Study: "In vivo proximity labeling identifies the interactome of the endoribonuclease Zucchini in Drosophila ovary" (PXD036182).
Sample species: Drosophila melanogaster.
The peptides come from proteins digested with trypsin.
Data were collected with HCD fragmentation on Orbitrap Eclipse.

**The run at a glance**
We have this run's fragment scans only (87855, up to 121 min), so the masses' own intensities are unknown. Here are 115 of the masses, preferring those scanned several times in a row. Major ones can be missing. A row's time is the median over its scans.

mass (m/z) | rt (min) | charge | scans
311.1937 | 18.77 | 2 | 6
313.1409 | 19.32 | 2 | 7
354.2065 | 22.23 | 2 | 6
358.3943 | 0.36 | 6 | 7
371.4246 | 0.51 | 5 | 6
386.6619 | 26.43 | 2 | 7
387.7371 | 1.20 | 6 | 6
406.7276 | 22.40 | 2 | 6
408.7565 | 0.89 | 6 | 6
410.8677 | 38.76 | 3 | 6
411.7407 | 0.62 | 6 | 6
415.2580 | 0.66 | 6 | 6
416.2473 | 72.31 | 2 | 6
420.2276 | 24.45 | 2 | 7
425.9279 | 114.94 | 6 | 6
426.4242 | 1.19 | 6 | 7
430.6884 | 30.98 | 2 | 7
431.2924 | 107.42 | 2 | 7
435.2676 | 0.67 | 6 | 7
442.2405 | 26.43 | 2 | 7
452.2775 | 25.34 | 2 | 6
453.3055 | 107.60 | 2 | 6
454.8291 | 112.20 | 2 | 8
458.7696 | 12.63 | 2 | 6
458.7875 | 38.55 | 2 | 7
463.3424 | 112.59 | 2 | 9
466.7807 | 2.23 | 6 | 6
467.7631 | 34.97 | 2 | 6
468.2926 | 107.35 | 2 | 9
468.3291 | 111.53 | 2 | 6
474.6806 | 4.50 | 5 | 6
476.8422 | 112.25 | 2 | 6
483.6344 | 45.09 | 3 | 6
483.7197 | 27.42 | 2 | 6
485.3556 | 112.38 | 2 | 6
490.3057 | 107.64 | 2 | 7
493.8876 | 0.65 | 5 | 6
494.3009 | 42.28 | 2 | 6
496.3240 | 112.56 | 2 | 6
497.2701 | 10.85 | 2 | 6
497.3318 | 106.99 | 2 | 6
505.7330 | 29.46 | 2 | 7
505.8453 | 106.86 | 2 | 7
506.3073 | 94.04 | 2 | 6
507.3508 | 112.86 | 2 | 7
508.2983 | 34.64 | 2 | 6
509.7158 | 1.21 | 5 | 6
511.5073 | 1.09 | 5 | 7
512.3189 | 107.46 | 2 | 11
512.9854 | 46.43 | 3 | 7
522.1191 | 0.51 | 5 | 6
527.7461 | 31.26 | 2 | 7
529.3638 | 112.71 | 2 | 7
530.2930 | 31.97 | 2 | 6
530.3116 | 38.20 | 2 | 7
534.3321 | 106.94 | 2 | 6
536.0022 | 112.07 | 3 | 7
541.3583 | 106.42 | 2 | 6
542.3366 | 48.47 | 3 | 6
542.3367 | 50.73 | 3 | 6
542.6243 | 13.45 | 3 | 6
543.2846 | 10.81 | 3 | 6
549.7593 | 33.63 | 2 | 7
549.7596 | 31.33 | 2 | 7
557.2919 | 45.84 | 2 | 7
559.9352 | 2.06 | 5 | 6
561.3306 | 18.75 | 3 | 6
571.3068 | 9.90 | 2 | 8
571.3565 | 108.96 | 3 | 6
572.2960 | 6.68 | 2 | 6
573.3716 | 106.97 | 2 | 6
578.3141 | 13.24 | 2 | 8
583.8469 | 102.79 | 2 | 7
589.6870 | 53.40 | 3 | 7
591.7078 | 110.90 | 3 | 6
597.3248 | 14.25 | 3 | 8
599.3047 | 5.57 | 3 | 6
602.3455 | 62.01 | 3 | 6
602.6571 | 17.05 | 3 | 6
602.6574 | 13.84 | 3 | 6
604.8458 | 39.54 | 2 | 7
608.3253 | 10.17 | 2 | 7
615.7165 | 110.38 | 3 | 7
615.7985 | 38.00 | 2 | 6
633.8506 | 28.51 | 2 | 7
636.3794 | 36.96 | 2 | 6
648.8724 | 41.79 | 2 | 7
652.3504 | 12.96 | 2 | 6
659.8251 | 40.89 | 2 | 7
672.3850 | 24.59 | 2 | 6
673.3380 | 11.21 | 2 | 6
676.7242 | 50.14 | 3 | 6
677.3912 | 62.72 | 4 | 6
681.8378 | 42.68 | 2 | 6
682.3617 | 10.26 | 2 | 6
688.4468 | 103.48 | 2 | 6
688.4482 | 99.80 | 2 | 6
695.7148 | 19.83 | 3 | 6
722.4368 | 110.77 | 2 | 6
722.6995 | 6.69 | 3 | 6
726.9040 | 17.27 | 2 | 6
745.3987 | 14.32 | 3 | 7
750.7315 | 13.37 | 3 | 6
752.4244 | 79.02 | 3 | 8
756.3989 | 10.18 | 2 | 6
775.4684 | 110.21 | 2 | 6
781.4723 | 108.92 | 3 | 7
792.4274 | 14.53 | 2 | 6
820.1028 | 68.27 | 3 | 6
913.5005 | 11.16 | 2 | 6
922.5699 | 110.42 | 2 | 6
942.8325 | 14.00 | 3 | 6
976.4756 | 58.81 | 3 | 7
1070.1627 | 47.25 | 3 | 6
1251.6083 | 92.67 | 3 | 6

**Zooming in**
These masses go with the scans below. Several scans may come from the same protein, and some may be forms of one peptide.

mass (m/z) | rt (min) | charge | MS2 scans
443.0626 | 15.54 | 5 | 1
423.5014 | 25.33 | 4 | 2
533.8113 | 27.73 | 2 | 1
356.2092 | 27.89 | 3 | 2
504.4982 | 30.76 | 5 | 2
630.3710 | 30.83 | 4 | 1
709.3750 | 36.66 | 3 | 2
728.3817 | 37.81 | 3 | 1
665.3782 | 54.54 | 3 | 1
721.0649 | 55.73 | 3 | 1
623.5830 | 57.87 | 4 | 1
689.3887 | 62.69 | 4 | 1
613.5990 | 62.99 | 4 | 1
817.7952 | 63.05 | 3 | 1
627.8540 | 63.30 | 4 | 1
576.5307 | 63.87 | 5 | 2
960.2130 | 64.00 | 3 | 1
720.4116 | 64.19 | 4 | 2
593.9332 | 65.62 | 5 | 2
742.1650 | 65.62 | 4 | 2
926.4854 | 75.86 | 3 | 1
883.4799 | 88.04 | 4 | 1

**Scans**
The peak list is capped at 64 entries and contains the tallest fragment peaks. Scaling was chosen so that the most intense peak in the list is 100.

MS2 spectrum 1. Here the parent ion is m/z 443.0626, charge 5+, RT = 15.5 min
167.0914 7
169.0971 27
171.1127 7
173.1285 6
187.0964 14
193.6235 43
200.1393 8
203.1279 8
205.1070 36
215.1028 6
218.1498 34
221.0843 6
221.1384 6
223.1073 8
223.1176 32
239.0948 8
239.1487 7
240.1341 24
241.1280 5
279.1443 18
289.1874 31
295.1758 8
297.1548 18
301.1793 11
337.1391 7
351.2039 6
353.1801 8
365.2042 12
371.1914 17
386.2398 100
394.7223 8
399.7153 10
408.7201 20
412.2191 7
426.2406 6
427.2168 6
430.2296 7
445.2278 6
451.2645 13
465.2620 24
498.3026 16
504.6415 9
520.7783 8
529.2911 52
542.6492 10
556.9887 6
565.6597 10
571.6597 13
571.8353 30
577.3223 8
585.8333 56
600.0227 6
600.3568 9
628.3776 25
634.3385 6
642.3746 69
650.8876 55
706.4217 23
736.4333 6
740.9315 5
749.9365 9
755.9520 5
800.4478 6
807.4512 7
Fragment ions: {"218.15": "y2", "289.19": "y3", "386.24": "y4", "193.62": "y4++", "800.45": "y8", "365.20": "b3", "408.72": "b7++", "465.26": "b8++", "529.29": "b9++", "585.83": "b10++", "642.37": "b11++", "706.42": "b12++", "755.95": "b13++", "542.65": "b14+++", "571.66": "b15+++", "200.14": "y2-H2O", "399.72": "b7-H2O++", "520.78": "b9-NH3++", "577.32": "b10-NH3++", "169.10": "int(PA)", "215.10": "int(VD)", "240.13": "int(PAA)", "430.23": "int(KVDS)"}
Leading candidate: HRARAHSIQIIKVDSIPAAK
ID confidence: confident
Also possible: none
From: Large ribosomal subunit protein eL20 (RpL18A, P41093)

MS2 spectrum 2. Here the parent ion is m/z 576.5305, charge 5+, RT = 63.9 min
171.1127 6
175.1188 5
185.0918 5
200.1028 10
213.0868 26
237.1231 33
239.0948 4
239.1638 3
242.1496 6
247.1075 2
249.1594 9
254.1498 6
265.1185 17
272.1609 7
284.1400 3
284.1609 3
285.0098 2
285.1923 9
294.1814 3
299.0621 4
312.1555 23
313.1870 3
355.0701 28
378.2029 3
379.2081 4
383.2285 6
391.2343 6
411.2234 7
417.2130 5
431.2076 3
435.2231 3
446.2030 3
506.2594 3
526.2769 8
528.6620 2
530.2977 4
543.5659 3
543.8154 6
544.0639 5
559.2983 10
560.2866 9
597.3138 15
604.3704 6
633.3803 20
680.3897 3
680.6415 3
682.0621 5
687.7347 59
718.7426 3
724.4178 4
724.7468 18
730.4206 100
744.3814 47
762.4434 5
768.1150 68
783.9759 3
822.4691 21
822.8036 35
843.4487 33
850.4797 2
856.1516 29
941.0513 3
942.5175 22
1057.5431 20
Fragment ions: {"175.12": "y1", "528.66": "y14+++", "604.37": "y16+++", "633.38": "y17+++", "687.73": "y18+++", "730.42": "y19+++", "768.12": "y20+++", "822.47": "y21+++", "856.15": "y22+++", "200.10": "b3", "313.19": "b4", "783.98": "y14-NH3++", "941.05": "y17-NH3++", "285.19": "a4", "171.11": "int(GI)", "237.12": "int(TY-CO)", "242.15": "int(IQ)", "247.11": "int(TY-H2O)", "254.15": "int(GIT-H2O)", "265.12": "int(TY)", "272.16": "int(GIT)", "378.20": "int(ITY)", "435.22": "int(GITY)", "506.26": "int(TYIQ)", "822.80": "y21+++ 13C"}
Leading candidate: AAGITYIQYSNIAARILRESLKTGLR
ID confidence: probable
Also possible: none
From: Protein stunted (sun, Q9VXN2)

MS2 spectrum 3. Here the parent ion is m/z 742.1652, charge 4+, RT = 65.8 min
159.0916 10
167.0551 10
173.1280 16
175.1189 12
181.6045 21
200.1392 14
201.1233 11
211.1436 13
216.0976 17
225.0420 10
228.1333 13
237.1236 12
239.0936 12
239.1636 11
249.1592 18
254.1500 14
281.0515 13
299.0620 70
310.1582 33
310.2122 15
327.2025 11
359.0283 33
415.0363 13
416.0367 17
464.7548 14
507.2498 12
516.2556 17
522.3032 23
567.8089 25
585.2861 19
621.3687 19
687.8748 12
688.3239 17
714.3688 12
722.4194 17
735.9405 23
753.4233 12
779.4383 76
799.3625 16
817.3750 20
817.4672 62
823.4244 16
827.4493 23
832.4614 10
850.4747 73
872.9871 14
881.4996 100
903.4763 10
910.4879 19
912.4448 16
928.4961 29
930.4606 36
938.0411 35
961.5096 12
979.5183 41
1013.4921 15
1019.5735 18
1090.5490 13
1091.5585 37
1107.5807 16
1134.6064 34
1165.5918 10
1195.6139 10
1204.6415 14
Fragment ions: {"249.16": "y6+++", "735.94": "y13++", "817.47": "y14++", "881.50": "y15++", "938.04": "y16++", "1019.57": "y17++", "714.37": "b7", "827.45": "b8", "928.50": "b9", "464.75": "b9++", "1091.56": "b10", "1204.64": "b11", "872.99": "y15-NH3++", "910.49": "b9-H2O", "159.09": "imm. W"}
Leading candidate: TAWRAAGITYIQYSNIAARILRESLK
ID confidence: probable
Also possible: none
From: Protein stunted (sun, Q9VXN2)

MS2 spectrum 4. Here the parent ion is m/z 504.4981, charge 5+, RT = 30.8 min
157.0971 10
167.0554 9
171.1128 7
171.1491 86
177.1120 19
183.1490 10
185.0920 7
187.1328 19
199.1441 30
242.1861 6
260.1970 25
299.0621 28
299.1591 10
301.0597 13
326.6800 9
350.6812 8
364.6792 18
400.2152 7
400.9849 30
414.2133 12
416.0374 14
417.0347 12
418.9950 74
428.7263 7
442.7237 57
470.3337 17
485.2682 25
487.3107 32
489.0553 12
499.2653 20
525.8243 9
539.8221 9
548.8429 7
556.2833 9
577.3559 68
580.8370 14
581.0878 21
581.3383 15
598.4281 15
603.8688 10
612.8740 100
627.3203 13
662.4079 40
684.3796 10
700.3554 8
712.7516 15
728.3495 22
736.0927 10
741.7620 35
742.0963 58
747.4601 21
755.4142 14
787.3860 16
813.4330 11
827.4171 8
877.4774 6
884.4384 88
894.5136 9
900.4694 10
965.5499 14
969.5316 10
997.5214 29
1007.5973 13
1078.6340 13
Fragment ions: {"260.20": "y2", "470.33": "y4", "598.43": "y5", "548.84": "y10++", "577.36": "y11++", "612.87": "y12++", "662.41": "y13++", "747.46": "y15++", "712.75": "y21+++", "741.76": "y22+++", "199.14": "b2", "242.19": "y2-H2O", "603.87": "y12-H2O++", "894.51": "b19-H2O++", "171.15": "a2", "742.10": "y22+++ 13C"}
Leading candidate: VVPSANRAMVGIVAGGGRIDKPILK
ID confidence: probable
Also possible: none
From: Large ribosomal subunit protein uL2 (RpL8, Q9V3G1)

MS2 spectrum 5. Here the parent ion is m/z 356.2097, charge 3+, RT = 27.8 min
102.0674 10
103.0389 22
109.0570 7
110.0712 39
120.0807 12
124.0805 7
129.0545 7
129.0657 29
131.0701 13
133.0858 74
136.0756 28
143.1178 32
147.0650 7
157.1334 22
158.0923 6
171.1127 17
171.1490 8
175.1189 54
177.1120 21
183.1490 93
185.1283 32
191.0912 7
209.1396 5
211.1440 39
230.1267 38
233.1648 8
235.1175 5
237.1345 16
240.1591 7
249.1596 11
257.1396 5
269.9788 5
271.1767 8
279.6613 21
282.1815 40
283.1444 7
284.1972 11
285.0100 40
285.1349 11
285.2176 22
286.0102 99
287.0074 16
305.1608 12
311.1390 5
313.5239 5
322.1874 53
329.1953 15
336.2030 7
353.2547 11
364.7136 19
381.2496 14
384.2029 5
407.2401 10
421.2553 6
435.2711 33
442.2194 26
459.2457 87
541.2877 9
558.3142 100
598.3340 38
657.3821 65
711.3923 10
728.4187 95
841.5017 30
Fragment ions: {"175.12": "y1", "322.19": "y2", "459.25": "y3", "230.13": "y3++", "558.31": "y4", "279.66": "y4++", "657.38": "y5", "329.20": "y5++", "728.42": "y6", "364.71": "y6++", "841.50": "y7", "421.26": "y7++", "313.52": "y8+++", "129.07": "b2", "158.09": "y1-NH3", "305.16": "y2-NH3", "442.22": "y3-NH3", "541.29": "y4-NH3", "711.39": "y6-NH3", "143.12": "int(AV-CO)", "157.13": "int(LA-CO)", "171.11": "int(AV)", "183.15": "int(PL-CO)", "185.13": "int(LA)", "209.14": "int(VH-CO)", "211.14": "int(PL)", "237.13": "int(VH)", "257.14": "int(HF-CO)", "282.18": "int(APL)", "284.20": "int(LAV)", "285.13": "int(HF)", "336.20": "int(VVH)", "381.25": "int(PLAV)", "384.20": "int(VHF)", "407.24": "int(AVVH)", "110.07": "imm. H", "120.08": "imm. F"}
Leading candidate: GAPLAVVHFR
ID confidence: confident
Also possible: none
From: Large ribosomal subunit protein uL2 (RpL8, Q9V3G1)

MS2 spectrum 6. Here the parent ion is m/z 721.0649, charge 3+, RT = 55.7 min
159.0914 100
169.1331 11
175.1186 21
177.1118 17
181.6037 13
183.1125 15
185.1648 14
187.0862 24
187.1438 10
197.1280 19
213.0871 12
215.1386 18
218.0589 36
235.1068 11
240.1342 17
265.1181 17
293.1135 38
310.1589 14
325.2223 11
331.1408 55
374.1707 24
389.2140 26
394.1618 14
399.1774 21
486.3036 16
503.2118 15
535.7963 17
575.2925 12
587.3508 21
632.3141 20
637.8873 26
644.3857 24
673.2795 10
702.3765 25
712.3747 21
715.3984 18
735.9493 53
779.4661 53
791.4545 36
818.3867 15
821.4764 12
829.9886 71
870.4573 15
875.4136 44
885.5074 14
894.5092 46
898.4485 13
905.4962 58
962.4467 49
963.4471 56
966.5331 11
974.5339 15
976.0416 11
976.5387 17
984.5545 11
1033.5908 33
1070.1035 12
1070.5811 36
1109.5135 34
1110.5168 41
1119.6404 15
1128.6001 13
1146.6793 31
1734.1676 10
Fragment ions: {"175.12": "y1", "644.39": "y5", "791.45": "y6", "905.50": "y7", "1033.59": "y8", "1146.68": "y9", "637.89": "y10++", "735.95": "y12++", "779.47": "y13++", "829.99": "y14++", "894.51": "y15++", "976.04": "y16++", "374.17": "b3", "503.21": "b4", "1128.60": "b10", "821.48": "y14-NH3++", "885.51": "y15-H2O++", "673.28": "b6-H2O", "183.11": "a2", "169.13": "int(PV-CO)", "197.13": "int(PV)", "265.12": "int(YE-CO)", "293.11": "int(YE)", "325.22": "int(PVK)", "394.16": "int(YET)", "159.09": "imm. W", "976.54": "y16++ 13C"}
Leading candidate: (pyro)-QVYETSPVKIKNFGIWLR
ID confidence: confident
Also possible: none
From: Large ribosomal subunit protein eL20 (RpL18A, P41093)
Probable co-eluting peptide: SGWFSGWGWGGGAK (2+, m/z 720.33): b3 331.14, y5 389.21, y6 575.29, y7 632.31, y8 818.39, y9 875.41, y10 962.45, y11 1109.51

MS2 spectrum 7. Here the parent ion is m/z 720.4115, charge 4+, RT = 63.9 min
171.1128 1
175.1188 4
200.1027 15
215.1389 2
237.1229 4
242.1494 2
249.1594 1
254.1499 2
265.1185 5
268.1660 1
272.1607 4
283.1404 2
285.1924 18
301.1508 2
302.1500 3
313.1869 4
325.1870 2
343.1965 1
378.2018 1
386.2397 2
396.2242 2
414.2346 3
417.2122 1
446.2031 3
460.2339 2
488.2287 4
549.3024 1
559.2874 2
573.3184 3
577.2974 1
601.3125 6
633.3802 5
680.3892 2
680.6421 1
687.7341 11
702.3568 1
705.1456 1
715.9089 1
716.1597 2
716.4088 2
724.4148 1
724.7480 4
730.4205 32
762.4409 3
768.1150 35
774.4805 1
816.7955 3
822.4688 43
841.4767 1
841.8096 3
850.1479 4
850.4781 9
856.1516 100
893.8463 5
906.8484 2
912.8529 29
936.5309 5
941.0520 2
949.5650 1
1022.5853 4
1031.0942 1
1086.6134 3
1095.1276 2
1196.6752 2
The same neutral mass as scan 2, at another charge and at about the same time. The peaks in common include that scan's b4, y1, y17+++, y18+++, y19+++, y20+++, y21+++ and y22+++.
Fragment ions: {"175.12": "y1", "774.48": "y7", "949.57": "y17++", "633.38": "y17+++", "1031.09": "y18++", "687.73": "y18+++", "1095.13": "y19++", "730.42": "y19+++", "768.12": "y20+++", "822.47": "y21+++", "856.15": "y22+++", "893.85": "y23+++", "912.85": "y24+++", "936.53": "y25+++", "200.10": "b3", "313.19": "b4", "414.23": "b5", "577.30": "b6", "941.05": "y17-NH3++", "1022.59": "y18-NH3++", "1086.61": "y19-NH3++", "396.22": "b5-H2O", "559.29": "b6-H2O", "285.19": "a4", "386.24": "a5", "549.30": "a6", "715.91": "precursor-H2O++++", "716.16": "precursor-NH3++++", "171.11": "int(GI)", "215.14": "int(IT)", "237.12": "int(TY-CO)", "242.15": "int(IQ)", "254.15": "int(GIT-H2O)", "265.12": "int(TY)", "272.16": "int(GIT)", "343.20": "int(AGIT)", "378.20": "int(ITY)", "716.41": "precursor-NH3++++ 13C"}
Leading candidate: AAGITYIQYSNIAARILRESLKTGLR
ID confidence: probable
Also possible: none
From: Protein stunted (sun, Q9VXN2)

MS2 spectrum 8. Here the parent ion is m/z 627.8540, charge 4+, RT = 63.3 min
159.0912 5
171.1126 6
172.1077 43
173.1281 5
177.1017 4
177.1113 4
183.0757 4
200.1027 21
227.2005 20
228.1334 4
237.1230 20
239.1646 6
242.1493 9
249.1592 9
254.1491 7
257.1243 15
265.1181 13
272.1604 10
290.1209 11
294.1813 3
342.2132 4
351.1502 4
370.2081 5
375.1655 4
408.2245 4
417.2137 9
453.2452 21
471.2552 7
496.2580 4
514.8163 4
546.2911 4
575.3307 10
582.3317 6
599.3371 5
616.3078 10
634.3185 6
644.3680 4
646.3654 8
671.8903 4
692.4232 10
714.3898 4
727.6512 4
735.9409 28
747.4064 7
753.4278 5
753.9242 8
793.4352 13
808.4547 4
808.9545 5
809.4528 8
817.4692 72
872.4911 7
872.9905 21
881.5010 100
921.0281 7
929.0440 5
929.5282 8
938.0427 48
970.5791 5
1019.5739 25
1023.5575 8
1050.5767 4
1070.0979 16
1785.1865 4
Fragment ions: {"249.16": "y6+++", "692.42": "y12++", "735.94": "y13++", "817.47": "y14++", "881.50": "y15++", "938.04": "y16++", "1019.57": "y17++", "1070.10": "y18++", "200.10": "b2", "257.12": "b3", "370.21": "b4", "471.26": "b5", "634.32": "b6", "747.41": "b7", "808.95": "y14-NH3++", "872.49": "y15-H2O++", "872.99": "y15-NH3++", "929.04": "y16-H2O++", "929.53": "y16-NH3++", "453.25": "b5-H2O", "616.31": "b6-H2O", "172.11": "a2", "342.21": "a4", "171.11": "int(GI)", "228.13": "int(NI)", "237.12": "int(TY-CO)", "242.15": "int(IQ)", "254.15": "int(GIT-H2O)", "265.12": "int(TY)", "272.16": "int(GIT)", "809.45": "y14-NH3++ 13C"}
Leading candidate: (cam)-AAGITYIQYSNIAARILRESLK
ID confidence: unlikely
Also possible: none
From: Protein stunted (sun, Q9VXN2), if the peptide is right

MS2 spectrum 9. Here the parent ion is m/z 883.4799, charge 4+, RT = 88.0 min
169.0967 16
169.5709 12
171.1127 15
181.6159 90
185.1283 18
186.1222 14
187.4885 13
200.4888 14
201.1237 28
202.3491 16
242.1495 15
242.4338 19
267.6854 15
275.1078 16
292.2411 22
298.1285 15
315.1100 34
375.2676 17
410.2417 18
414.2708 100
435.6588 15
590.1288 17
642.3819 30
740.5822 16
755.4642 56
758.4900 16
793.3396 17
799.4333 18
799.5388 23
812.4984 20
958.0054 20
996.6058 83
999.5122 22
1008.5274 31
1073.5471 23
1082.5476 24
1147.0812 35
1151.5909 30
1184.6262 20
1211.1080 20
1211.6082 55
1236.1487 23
Fragment ions: {"414.27": "y4", "642.38": "y6", "755.46": "y7", "996.61": "y10", "171.11": "b2", "958.01": "b17++", "1008.53": "b18++", "1211.11": "b21++", "1151.59": "b11-H2O", "1073.55": "b19-NH3++", "169.10": "int(PA)", "185.13": "int(AL)", "201.12": "int(LS)", "242.15": "int(LGA)", "1211.61": "b21++ 13C"}
Leading candidate: AVFEHNLLSASKLYNNITFEELGALLDIPAVK with an M+1 precursor
ID confidence: probable
Also possible: none
From: COP9 signalosome complex subunit 4 (CSN4, Q9V345)

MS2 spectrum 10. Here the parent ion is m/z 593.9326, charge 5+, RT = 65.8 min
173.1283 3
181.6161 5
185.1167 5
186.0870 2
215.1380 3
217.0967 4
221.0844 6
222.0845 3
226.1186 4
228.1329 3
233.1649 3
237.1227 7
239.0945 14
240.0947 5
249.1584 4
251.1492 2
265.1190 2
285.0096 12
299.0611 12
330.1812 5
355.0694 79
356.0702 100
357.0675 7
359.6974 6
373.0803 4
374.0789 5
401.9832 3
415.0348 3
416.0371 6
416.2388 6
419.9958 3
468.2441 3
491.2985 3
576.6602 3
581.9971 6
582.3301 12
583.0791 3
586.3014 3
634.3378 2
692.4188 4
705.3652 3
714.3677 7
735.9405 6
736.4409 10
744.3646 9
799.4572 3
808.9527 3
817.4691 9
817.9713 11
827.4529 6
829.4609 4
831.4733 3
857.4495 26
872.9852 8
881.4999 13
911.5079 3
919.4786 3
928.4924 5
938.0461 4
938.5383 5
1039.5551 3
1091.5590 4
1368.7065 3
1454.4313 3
The same neutral mass as scan 3, at another charge and at about the same time. The peaks in common include that scan's b8, b9, b10, y6+++, y13++, y14++, y15++ and y16++.
Fragment ions: {"249.16": "y6+++", "692.42": "y12++", "735.94": "y13++", "817.47": "y14++", "881.50": "y15++", "938.05": "y16++", "586.30": "b5", "714.37": "b7", "827.45": "b8", "928.49": "b9", "1091.56": "b10", "808.95": "y14-NH3++", "872.99": "y15-NH3++", "799.46": "a8", "736.44": "y13++ 13C", "817.97": "y14++ 13C"}
Leading candidate: TAWRAAGITYIQYSNIAARILRESLK
ID confidence: probable
Also possible: none
From: Protein stunted (sun, Q9VXN2)

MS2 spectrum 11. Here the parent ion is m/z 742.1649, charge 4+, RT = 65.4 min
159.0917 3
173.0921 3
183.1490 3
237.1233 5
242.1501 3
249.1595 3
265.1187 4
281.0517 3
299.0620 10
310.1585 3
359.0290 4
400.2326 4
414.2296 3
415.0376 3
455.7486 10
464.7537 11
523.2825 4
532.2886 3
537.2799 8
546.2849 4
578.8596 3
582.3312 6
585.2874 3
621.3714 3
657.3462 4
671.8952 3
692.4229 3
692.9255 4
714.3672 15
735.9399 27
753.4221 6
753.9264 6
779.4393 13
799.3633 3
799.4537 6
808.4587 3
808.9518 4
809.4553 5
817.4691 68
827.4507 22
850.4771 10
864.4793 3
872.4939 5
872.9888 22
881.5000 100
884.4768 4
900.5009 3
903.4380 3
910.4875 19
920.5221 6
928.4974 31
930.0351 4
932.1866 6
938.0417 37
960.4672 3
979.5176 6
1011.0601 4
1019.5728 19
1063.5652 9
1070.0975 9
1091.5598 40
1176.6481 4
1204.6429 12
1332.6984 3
Same precursor as scan 3 and at about the same time. Recurring here: scan 3's b10, b11, y6+++, y13++, y14++, y15++, y16++ and y17++.
Fragment ions: {"249.16": "y6+++", "578.86": "y10++", "692.42": "y12++", "735.94": "y13++", "817.47": "y14++", "881.50": "y15++", "938.04": "y16++", "1019.57": "y17++", "1070.10": "y18++", "173.09": "b2", "657.35": "b6", "714.37": "b7", "827.45": "b8", "414.23": "b8++", "928.50": "b9", "464.75": "b9++", "1091.56": "b10", "546.28": "b10++", "1204.64": "b11", "1332.70": "b12", "808.46": "y14-H2O++", "808.95": "y14-NH3++", "872.49": "y15-H2O++", "872.99": "y15-NH3++", "1011.06": "y17-NH3++", "910.49": "b9-H2O", "455.75": "b9-H2O++", "537.28": "b10-H2O++", "799.45": "a8", "900.50": "a9", "1063.57": "a10", "1176.65": "a11", "237.12": "int(TY-CO)", "242.15": "int(IQ)", "265.12": "int(TY)", "159.09": "imm. W", "692.93": "y12++ 13C", "809.46": "y14-NH3++ 13C"}
Leading candidate: TAWRAAGITYIQYSNIAARILRESLK
ID confidence: probable
Also possible: none
From: Protein stunted (sun, Q9VXN2)

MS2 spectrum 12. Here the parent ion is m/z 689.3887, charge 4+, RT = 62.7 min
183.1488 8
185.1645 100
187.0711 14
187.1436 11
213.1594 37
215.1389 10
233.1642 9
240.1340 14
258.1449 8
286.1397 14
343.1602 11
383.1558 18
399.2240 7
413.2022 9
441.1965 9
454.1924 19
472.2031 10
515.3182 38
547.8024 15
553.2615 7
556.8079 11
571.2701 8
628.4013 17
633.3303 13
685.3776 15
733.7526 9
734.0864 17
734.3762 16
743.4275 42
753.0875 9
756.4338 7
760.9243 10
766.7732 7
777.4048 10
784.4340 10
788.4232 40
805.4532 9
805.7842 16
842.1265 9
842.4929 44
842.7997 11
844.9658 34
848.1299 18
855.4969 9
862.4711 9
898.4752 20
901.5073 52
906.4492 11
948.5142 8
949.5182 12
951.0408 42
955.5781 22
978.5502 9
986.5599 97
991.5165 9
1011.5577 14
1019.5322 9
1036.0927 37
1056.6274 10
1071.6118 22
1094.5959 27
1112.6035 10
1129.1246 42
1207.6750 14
Fragment ions: {"777.40": "y7", "906.45": "y8", "1019.53": "y9", "788.42": "y14++", "844.97": "y15++", "901.51": "y16++", "951.04": "y17++", "986.56": "y18++", "1036.09": "y19++", "1071.61": "y20++", "1129.12": "y21++", "753.09": "y21+++", "848.13": "y24+++", "213.16": "b2", "399.22": "b4", "185.16": "a2", "187.07": "int(EG)", "286.14": "int(EGV)", "343.16": "int(GVDA)"}
Leading candidate: VIEGVDAVAVILGTRNKLEATTELSR
ID confidence: confident
Also possible: none
From: RH49505p (CG9471, Q8SWZ8)
Probable co-eluting peptide: IFSTHVVNLTLVDLPGITK (3+, m/z 689.73): y5 515.32, y6 628.40, y7 743.43, b7 784.43, y8 842.49, b8 898.48, y9 955.58, b9 1011.56, y10 1056.63, b10 1112.60

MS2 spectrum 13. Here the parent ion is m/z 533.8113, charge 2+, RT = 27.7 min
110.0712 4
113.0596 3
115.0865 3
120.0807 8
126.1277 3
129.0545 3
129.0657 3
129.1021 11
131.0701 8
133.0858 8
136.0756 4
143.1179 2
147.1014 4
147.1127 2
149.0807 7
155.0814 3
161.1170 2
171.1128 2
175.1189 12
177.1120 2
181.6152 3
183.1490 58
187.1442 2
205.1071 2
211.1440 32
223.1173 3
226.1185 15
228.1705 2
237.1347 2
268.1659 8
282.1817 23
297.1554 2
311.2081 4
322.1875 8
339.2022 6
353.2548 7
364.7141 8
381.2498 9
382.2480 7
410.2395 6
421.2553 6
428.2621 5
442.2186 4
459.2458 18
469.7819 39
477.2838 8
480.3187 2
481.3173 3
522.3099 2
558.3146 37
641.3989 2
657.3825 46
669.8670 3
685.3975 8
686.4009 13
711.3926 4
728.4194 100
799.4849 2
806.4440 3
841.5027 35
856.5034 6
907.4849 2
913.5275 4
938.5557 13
Same neutral mass as scan 5, in a different charge state and at about the same time. Recurring here: scan 5's y2, y3, y4, y5, y6, y6++, y7 and y7++.
Fragment ions: {"175.12": "y1", "322.19": "y2", "459.25": "y3", "558.31": "y4", "657.38": "y5", "728.42": "y6", "364.71": "y6++", "841.50": "y7", "421.26": "y7++", "938.56": "y8", "469.78": "y8++", "129.07": "b2", "226.12": "b3", "339.20": "b4", "410.24": "b5", "442.22": "y3-NH3", "711.39": "y6-NH3", "311.21": "a4", "143.12": "int(AV-CO)", "171.11": "int(AV)", "183.15": "int(PL-CO)", "211.14": "int(PL)", "237.13": "int(VH)", "282.18": "int(APL)", "381.25": "int(PLAV)", "480.32": "int(PLAVV)", "110.07": "imm. H", "120.08": "imm. F"}
Leading candidate: GAPLAVVHFR
ID confidence: confident
Also possible: none
From: Large ribosomal subunit protein uL2 (RpL8, Q9V3G1)

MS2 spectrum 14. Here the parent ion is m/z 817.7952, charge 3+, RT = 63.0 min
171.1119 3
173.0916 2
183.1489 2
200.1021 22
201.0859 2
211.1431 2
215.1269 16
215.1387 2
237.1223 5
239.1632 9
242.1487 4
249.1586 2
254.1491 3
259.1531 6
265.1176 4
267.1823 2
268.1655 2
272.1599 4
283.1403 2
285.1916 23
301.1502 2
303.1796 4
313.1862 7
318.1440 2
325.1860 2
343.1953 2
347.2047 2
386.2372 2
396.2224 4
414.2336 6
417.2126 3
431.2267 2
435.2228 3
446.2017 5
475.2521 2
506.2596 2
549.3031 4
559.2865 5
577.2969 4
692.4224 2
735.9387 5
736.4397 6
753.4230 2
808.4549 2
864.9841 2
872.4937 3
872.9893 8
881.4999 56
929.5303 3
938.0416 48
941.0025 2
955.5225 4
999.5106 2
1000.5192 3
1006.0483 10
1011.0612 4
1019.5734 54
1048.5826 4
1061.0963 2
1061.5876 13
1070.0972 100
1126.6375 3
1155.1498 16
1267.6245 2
Compared with scan 7, the neutral mass is about 427.25 Da lighter. The peaks in common include scan 7's b3, b4, b5 and b6. Moved by the same mass, divided by the ion's charge: that scan's y17++ to 735.94 (y13++ here), y19++ to 881.50 (y15++ here).
Fragment ions: {"692.42": "y12++", "735.94": "y13++", "881.50": "y15++", "938.04": "y16++", "1019.57": "y17++", "1070.10": "y18++", "1126.64": "y19++", "1155.15": "y20++", "200.10": "b3", "313.19": "b4", "414.23": "b5", "577.30": "b6", "872.49": "y15-H2O++", "872.99": "y15-NH3++", "929.53": "y16-NH3++", "1011.06": "y17-NH3++", "1061.10": "y18-H2O++", "1061.59": "y18-NH3++", "396.22": "b5-H2O", "559.29": "b6-H2O", "285.19": "a4", "386.24": "a5", "549.30": "a6", "171.11": "int(GI)", "215.14": "int(IT)", "237.12": "int(TY-CO)", "242.15": "int(IQ)", "254.15": "int(GIT-H2O)", "265.12": "int(TY)", "272.16": "int(GIT)", "343.20": "int(AGIT)", "435.22": "int(GITY)", "506.26": "int(TYIQ)", "736.44": "y13++ 13C"}
Leading candidate: AAGITYIQYSNIAARILRESLK
ID confidence: probable
Also possible: none
From: Protein stunted (sun, Q9VXN2)

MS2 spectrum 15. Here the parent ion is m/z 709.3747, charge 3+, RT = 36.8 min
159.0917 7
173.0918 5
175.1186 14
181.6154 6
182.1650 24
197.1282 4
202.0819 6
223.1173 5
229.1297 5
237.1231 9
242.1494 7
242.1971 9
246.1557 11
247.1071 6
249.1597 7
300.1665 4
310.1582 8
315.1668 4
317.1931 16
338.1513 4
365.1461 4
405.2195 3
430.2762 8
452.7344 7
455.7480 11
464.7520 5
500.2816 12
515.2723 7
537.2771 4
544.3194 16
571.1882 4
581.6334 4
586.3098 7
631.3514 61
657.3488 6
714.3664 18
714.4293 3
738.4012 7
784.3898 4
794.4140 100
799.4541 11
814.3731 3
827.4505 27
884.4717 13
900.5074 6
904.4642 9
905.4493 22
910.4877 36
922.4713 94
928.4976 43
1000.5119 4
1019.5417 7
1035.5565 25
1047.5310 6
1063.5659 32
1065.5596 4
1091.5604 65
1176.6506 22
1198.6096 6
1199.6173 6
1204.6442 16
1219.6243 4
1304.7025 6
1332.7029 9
Against scan 10, this peptide measures about 839.52 Da lighter. The peaks in common include that scan's b5, b7, b8, b9 and b10.
Fragment ions: {"175.12": "y1", "246.16": "y2", "317.19": "y3", "430.28": "y4", "544.32": "y5", "631.35": "y6", "794.41": "y7", "922.47": "y8", "1035.56": "y9", "1198.61": "y10", "884.47": "y16++", "173.09": "b2", "515.27": "b4", "586.31": "b5", "657.35": "b6", "714.37": "b7", "827.45": "b8", "928.50": "b9", "464.75": "b9++", "1091.56": "b10", "1204.64": "b11", "1332.70": "b12", "229.13": "y2-NH3", "300.17": "y3-NH3", "904.46": "y8-H2O", "905.45": "y8-NH3", "452.73": "y8-H2O++", "405.22": "b8-H2O++", "910.49": "b9-H2O", "455.75": "b9-H2O++", "537.28": "b10-H2O++", "799.45": "a8", "900.51": "a9", "1176.65": "a11", "1304.70": "a12", "1063.57": "precursor++", "202.08": "int(SN)", "242.15": "int(IQ)", "315.17": "int(SNI)", "365.15": "int(YSN)", "159.09": "imm. W", "1199.62": "y10 13C"}
Leading candidate: TAWRAAGITYIQYSNIAAR
ID confidence: confident
Also possible: none
From: Protein stunted (sun, Q9VXN2)

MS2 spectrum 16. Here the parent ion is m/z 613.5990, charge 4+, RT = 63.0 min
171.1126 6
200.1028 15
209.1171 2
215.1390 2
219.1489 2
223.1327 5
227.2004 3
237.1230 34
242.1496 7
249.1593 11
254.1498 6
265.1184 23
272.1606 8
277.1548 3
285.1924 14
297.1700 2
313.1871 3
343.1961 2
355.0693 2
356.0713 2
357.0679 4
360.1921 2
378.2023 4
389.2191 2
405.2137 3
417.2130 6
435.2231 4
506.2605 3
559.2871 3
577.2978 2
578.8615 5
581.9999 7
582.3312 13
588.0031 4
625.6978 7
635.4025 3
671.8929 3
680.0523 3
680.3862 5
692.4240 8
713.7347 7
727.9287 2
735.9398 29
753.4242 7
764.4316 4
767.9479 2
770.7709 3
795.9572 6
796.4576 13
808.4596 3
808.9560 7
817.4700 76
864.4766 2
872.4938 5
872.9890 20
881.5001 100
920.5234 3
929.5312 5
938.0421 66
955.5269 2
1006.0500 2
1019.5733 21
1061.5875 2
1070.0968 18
The same neutral mass as scan 14, at another charge and at about the same time. The peaks in common include scan 14's b4, b6, y12++, y13++, y15++, y16++, y17++ and y18++.
Fragment ions: {"249.16": "y6+++", "578.86": "y10++", "635.40": "y11++", "692.42": "y12++", "735.94": "y13++", "817.47": "y14++", "881.50": "y15++", "588.00": "y15+++", "938.04": "y16++", "625.70": "y16+++", "1019.57": "y17++", "680.05": "y17+++", "1070.10": "y18++", "713.73": "y18+++", "200.10": "b3", "313.19": "b4", "577.30": "b6", "808.46": "y14-H2O++", "808.96": "y14-NH3++", "872.49": "y15-H2O++", "872.99": "y15-NH3++", "929.53": "y16-NH3++", "1061.59": "y18-NH3++", "559.29": "b6-H2O", "285.19": "a4", "171.11": "int(GI)", "215.14": "int(IT)", "237.12": "int(TY-CO)", "242.15": "int(IQ)", "254.15": "int(GIT-H2O)", "265.12": "int(TY)", "272.16": "int(GIT)", "277.15": "int(YI)", "343.20": "int(AGIT)", "360.19": "int(ITY-H2O)", "378.20": "int(ITY)", "405.21": "int(YIQ)", "435.22": "int(GITY)", "506.26": "int(TYIQ)", "680.39": "y17+++ 13C"}
Leading candidate: AAGITYIQYSNIAARILRESLK
ID confidence: confident
Also possible: none
From: Protein stunted (sun, Q9VXN2)

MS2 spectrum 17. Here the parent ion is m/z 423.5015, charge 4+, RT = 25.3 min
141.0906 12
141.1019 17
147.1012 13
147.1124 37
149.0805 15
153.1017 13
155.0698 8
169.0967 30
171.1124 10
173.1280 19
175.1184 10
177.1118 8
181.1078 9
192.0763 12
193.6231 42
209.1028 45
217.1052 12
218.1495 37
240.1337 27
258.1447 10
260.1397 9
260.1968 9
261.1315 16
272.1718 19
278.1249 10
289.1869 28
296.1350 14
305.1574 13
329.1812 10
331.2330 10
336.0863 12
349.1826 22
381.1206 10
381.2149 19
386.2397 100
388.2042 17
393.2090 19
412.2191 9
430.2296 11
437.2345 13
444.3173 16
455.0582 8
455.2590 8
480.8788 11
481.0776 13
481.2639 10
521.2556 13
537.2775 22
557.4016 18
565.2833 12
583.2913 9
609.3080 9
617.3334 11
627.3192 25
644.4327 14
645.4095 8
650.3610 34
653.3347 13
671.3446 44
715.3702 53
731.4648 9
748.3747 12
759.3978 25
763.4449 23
Against scan 1, this peptide measures about 520.30 Da lighter. The peaks in common include that scan's y2, y3, y4 and y4++.
Fragment ions: {"147.11": "y1", "218.15": "y2", "289.19": "y3", "386.24": "y4", "193.62": "y4++", "209.10": "b2", "296.14": "b3", "537.28": "b5", "650.36": "b6", "763.44": "b7", "278.12": "b3-H2O", "260.14": "b5-H2O++", "181.11": "a2", "240.13": "int(PAA)", "329.18": "int(SIQ)", "430.23": "int(KVDS)"}
Leading candidate: AHSIQIIKVDSIPAAK
ID confidence: confident
Also possible: none
From: Large ribosomal subunit protein eL20 (RpL18A, P41093)

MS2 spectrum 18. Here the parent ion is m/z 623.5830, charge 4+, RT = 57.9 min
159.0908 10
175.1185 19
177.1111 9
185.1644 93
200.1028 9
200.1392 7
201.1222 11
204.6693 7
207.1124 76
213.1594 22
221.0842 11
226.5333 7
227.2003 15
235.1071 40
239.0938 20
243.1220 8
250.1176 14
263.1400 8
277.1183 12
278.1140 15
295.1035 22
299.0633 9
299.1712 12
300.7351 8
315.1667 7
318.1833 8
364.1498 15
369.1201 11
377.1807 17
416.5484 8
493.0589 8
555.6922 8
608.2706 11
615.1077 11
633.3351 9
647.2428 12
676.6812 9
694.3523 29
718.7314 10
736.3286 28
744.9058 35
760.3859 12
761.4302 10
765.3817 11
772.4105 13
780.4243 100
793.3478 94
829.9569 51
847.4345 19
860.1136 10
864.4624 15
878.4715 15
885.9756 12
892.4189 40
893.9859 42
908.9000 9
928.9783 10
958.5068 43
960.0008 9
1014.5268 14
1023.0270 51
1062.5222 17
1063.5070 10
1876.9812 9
Fragment ions: {"175.12": "y1", "694.35": "y5", "765.38": "y6", "878.47": "y7", "744.91": "y12++", "780.42": "y13++", "829.96": "y14++", "893.99": "y15++", "958.51": "y16++", "1023.03": "y17++", "760.39": "y19+++", "213.16": "b2", "185.16": "a2", "201.12": "int(IS)", "207.11": "int(SF-CO)", "235.11": "int(SF)", "277.12": "int(FE)", "299.17": "int(QVA)", "364.15": "int(SFE)"}
Leading candidate: VISFEEQVAGIRFHLANIYER
ID confidence: confident
Also possible: none
From: COP9 signalosome complex subunit 4 (CSN4, Q9V345)
Probable co-eluting peptide: NYVFVAIGIVGGAC(cam)SDVK (3+, m/z 623.66): b2 278.11, b3 377.18, y5 608.27, y7 736.33, y8 793.35, b8 864.46, y9 892.42, y11 1062.52

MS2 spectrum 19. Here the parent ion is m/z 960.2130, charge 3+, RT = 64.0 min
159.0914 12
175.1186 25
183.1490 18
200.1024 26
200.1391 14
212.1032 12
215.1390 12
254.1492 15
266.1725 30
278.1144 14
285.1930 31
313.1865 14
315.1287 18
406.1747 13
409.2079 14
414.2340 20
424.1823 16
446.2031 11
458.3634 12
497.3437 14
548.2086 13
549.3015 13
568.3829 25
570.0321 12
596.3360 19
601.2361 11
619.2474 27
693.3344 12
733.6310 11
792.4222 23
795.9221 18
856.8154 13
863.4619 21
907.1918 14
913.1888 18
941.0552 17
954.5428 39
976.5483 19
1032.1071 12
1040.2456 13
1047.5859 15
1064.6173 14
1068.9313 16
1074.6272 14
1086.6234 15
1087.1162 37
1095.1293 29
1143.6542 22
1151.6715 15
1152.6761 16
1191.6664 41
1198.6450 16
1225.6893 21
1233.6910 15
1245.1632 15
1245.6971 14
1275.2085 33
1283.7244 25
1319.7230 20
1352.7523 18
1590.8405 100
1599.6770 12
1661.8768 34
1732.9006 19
Same neutral mass as scan 7, at another charge and at about the same time. Recurring here: scan 7's b3, b4, b5, y1 and y19++.
Fragment ions: {"175.12": "y1", "1095.13": "y19++", "1151.67": "y20++", "1283.72": "y22++", "200.10": "b3", "313.19": "b4", "414.23": "b5", "1352.75": "b25++", "941.06": "y17-NH3++", "1086.62": "y19-NH3++", "1275.21": "y22-NH3++", "285.19": "a4", "954.54": "precursor-NH3+++", "1087.12": "y19-NH3++ 13C"}
Leading candidate: AAGITYIQYSNIAARILRESLKTGLR
ID confidence: possible
Also possible: none
From: Protein stunted (sun, Q9VXN2), if the peptide is right

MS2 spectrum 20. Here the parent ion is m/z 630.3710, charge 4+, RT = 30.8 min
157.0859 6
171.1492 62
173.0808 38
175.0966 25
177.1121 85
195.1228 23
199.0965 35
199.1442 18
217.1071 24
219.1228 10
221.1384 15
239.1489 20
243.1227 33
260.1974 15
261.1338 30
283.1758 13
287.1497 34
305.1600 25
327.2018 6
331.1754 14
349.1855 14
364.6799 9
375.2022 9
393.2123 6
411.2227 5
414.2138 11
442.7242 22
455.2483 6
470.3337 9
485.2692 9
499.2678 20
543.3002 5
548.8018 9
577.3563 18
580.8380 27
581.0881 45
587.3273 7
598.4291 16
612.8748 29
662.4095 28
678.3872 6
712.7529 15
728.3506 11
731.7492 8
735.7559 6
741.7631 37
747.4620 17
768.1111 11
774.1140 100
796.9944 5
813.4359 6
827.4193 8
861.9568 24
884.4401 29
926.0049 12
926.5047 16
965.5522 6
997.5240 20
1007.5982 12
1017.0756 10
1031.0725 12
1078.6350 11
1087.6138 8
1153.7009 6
The same neutral mass as scan 4, in a different charge state and at about the same time. The peaks in common include that scan's y4, y5, y11++, y12++, y13++, y15++, y21+++ and y22+++.
Fragment ions: {"260.20": "y2", "470.33": "y4", "598.43": "y5", "1153.70": "y11", "577.36": "y11++", "612.87": "y12++", "662.41": "y13++", "747.46": "y15++", "796.99": "y16++", "712.75": "y21+++", "741.76": "y22+++", "774.11": "y23+++", "580.84": "y23++++", "199.14": "b2", "171.15": "a2", "581.09": "y23++++ 13C"}
Leading candidate: VVPSANRAMVGIVAGGGRIDKPILK
ID confidence: probable
Also possible: none
From: Large ribosomal subunit protein uL2 (RpL8, Q9V3G1)

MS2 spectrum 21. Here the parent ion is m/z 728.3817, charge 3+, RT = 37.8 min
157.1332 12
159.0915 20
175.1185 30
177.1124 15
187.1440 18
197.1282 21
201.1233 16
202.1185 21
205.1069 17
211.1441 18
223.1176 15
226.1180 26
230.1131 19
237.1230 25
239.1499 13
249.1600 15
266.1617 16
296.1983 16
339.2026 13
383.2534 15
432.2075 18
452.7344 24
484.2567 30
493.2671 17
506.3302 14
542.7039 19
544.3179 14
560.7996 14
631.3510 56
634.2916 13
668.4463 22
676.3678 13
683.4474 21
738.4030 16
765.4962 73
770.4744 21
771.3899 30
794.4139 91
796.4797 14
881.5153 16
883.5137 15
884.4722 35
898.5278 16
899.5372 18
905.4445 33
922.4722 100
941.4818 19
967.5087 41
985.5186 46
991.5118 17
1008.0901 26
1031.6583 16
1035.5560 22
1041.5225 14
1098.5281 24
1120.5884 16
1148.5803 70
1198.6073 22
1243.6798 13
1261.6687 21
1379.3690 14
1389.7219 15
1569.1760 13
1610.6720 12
Fragment ions: {"175.12": "y1", "544.32": "y5", "631.35": "y6", "794.41": "y7", "922.47": "y8", "1035.56": "y9", "230.11": "b2", "771.39": "b7", "884.47": "b8", "985.52": "b9", "493.27": "b9++", "1148.58": "b10", "1261.67": "b11", "1389.72": "b12", "905.44": "y8-NH3", "452.73": "y8-H2O++", "967.51": "b9-H2O", "484.26": "b9-H2O++", "202.12": "a2", "1120.59": "a10", "159.09": "imm. W"}
Leading candidate: (cam)-TAWRAAGITYIQYSNIAAR
ID confidence: unlikely
Also possible: none
From: Protein stunted (sun, Q9VXN2), if the peptide is right

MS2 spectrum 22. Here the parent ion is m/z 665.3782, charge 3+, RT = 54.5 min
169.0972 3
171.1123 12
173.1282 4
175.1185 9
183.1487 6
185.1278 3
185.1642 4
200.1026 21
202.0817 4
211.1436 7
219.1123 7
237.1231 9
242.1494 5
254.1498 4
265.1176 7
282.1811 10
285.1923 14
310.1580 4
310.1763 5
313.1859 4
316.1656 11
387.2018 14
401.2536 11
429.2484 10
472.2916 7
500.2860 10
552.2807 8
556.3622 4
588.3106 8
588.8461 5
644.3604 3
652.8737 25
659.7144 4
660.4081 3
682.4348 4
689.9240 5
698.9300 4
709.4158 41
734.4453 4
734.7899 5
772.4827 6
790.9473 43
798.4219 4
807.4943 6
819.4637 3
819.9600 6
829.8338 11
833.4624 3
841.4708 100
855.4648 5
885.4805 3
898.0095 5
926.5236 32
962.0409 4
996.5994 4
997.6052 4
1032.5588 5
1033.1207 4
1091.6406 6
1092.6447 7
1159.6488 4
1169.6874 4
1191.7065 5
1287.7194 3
Against scan 14, this peptide measures about 457.25 Da lighter. The peaks in common include scan 14's b3 and b4. Shifted by that mass, divided by the ion's charge: scan 14's y15++ to 652.87 (y11++ here), y16++ to 709.42 (y12++ here), y17++ to 790.95 (y13++ here), y18++ to 841.47 (y14++ here), y19++ to 898.01 (y15++ here).
Fragment ions: {"175.12": "y1", "588.85": "y10++", "652.87": "y11++", "709.42": "y12++", "790.95": "y13++", "841.47": "y14++", "898.01": "y15++", "926.52": "y16++", "962.04": "y17++", "200.10": "b3", "313.19": "b4", "682.43": "y6-NH3", "996.60": "y9-NH3", "1159.65": "y10-NH3", "1287.72": "y11-NH3", "644.36": "y11-NH3++", "285.19": "a4", "171.11": "int(GI)", "185.13": "int(IA)", "202.08": "int(SN)", "237.12": "int(TY-CO)", "242.15": "int(IQ)", "265.12": "int(TY)", "997.61": "y9-NH3 13C"}
Leading candidate: AAGITYIQYSNIAARILR
ID confidence: confident
Also possible: none
From: Protein stunted (sun, Q9VXN2)

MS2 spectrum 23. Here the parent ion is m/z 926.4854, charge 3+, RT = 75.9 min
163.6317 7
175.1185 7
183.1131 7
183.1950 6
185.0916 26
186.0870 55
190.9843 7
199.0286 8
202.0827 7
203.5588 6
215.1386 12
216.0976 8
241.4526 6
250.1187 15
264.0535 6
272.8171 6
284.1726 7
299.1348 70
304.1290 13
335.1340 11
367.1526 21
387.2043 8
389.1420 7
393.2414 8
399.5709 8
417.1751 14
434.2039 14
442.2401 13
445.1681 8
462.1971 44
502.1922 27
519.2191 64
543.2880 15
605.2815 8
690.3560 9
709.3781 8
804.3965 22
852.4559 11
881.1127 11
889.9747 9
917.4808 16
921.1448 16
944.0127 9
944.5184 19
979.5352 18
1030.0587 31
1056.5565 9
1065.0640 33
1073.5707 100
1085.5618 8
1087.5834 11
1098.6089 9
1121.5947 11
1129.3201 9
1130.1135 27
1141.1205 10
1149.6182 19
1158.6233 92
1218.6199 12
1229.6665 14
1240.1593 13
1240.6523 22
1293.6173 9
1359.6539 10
Fragment ions: {"284.17": "y2", "442.24": "y4", "543.29": "y5", "690.36": "y6", "804.40": "y7", "917.48": "y8", "1087.58": "y10", "1218.62": "y11", "944.01": "y17++", "979.54": "y18++", "1030.06": "y19++", "1073.57": "y20++", "1130.11": "y21++", "1158.62": "y22++", "1240.16": "y23++", "185.09": "b2", "299.13": "b3", "462.20": "b4", "519.22": "b5", "1065.06": "y20-NH3++", "1121.59": "y21-NH3++", "1149.62": "y22-H2O++", "445.17": "b4-NH3", "502.19": "b5-NH3", "434.20": "a4", "186.09": "int(AN)", "216.10": "int(SQ)", "335.13": "int(NYG)", "944.52": "y17++ 13C", "1240.65": "y23++ 13C"}
Leading candidate: (ac)-AANYGISTAALRSQLMGLINFTGTHK
ID confidence: confident
Also possible: none
From: COP9 signalosome complex subunit 4 (CSN4, Q9V345)

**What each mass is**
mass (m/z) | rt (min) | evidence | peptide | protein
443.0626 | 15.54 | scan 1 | HRARAHSIQIIKVDSIPAAK | RpL18A
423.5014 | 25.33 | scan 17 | AHSIQIIKVDSIPAAK | RpL18A
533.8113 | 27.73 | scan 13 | GAPLAVVHFR | RpL8
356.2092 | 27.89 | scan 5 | GAPLAVVHFR | RpL8
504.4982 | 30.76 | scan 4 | VVPSANRAMVGIVAGGGRIDKPILK | RpL8
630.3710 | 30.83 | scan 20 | VVPSANRAMVGIVAGGGRIDKPILK | RpL8
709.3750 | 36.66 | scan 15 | TAWRAAGITYIQYSNIAAR | sun
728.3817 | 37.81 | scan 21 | (cam)-TAWRAAGITYIQYSNIAAR (only a guess) | sun, if the peptide is right
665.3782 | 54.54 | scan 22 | AAGITYIQYSNIAARILR | sun
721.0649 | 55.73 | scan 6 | (pyro)-QVYETSPVKIKNFGIWLR | RpL18A
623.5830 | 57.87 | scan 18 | VISFEEQVAGIRFHLANIYER | CSN4
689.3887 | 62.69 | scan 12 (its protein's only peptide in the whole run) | VIEGVDAVAVILGTRNKLEATTELSR | RH49505p (Q8SWZ8) (rests on one peptide)
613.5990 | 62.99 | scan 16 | AAGITYIQYSNIAARILRESLK | sun
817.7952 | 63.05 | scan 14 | AAGITYIQYSNIAARILRESLK | sun
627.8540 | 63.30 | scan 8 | (cam)-AAGITYIQYSNIAARILRESLK (only a guess) | sun, if the peptide is right
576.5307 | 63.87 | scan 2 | AAGITYIQYSNIAARILRESLKTGLR | sun
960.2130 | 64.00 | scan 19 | AAGITYIQYSNIAARILRESLKTGLR (uncertain) | sun, if the peptide is right
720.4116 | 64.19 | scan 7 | AAGITYIQYSNIAARILRESLKTGLR | sun
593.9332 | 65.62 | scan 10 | TAWRAAGITYIQYSNIAARILRESLK | sun
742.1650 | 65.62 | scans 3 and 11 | TAWRAAGITYIQYSNIAARILRESLK | sun
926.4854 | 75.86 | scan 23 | (ac)-AANYGISTAALRSQLMGLINFTGTHK | CSN4
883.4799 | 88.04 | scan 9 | AVFEHNLLSASKLYNNITFEELGALLDIPAVK with an M+1 precursor | CSN4

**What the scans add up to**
- Scans 1, 6 and 17: 3 peptides of Large ribosomal subunit protein eL20 (RpL18A, P41093). These scans cover residues 66-83 and 117-136 of its 177 residues.
- Scans 2, 3, 7, 10, 11, 14, 15, 16 and 22: 5 peptides of Protein stunted (sun, Q9VXN2). These scans cover residues 2-31 of its 61 residues. Scans 8, 19 and 21 may belong here too.
- Scans 4, 5, 13 and 20: 2 peptides of Large ribosomal subunit protein uL2 (RpL8, Q9V3G1). These scans cover residues 55-64 and 157-181 of its 256 residues.
- Scans 9, 18 and 23: 3 peptides of COP9 signalosome complex subunit 4 (CSN4, Q9V345). These scans cover residues 2-27, 103-123 and 310-341 of its 407 residues.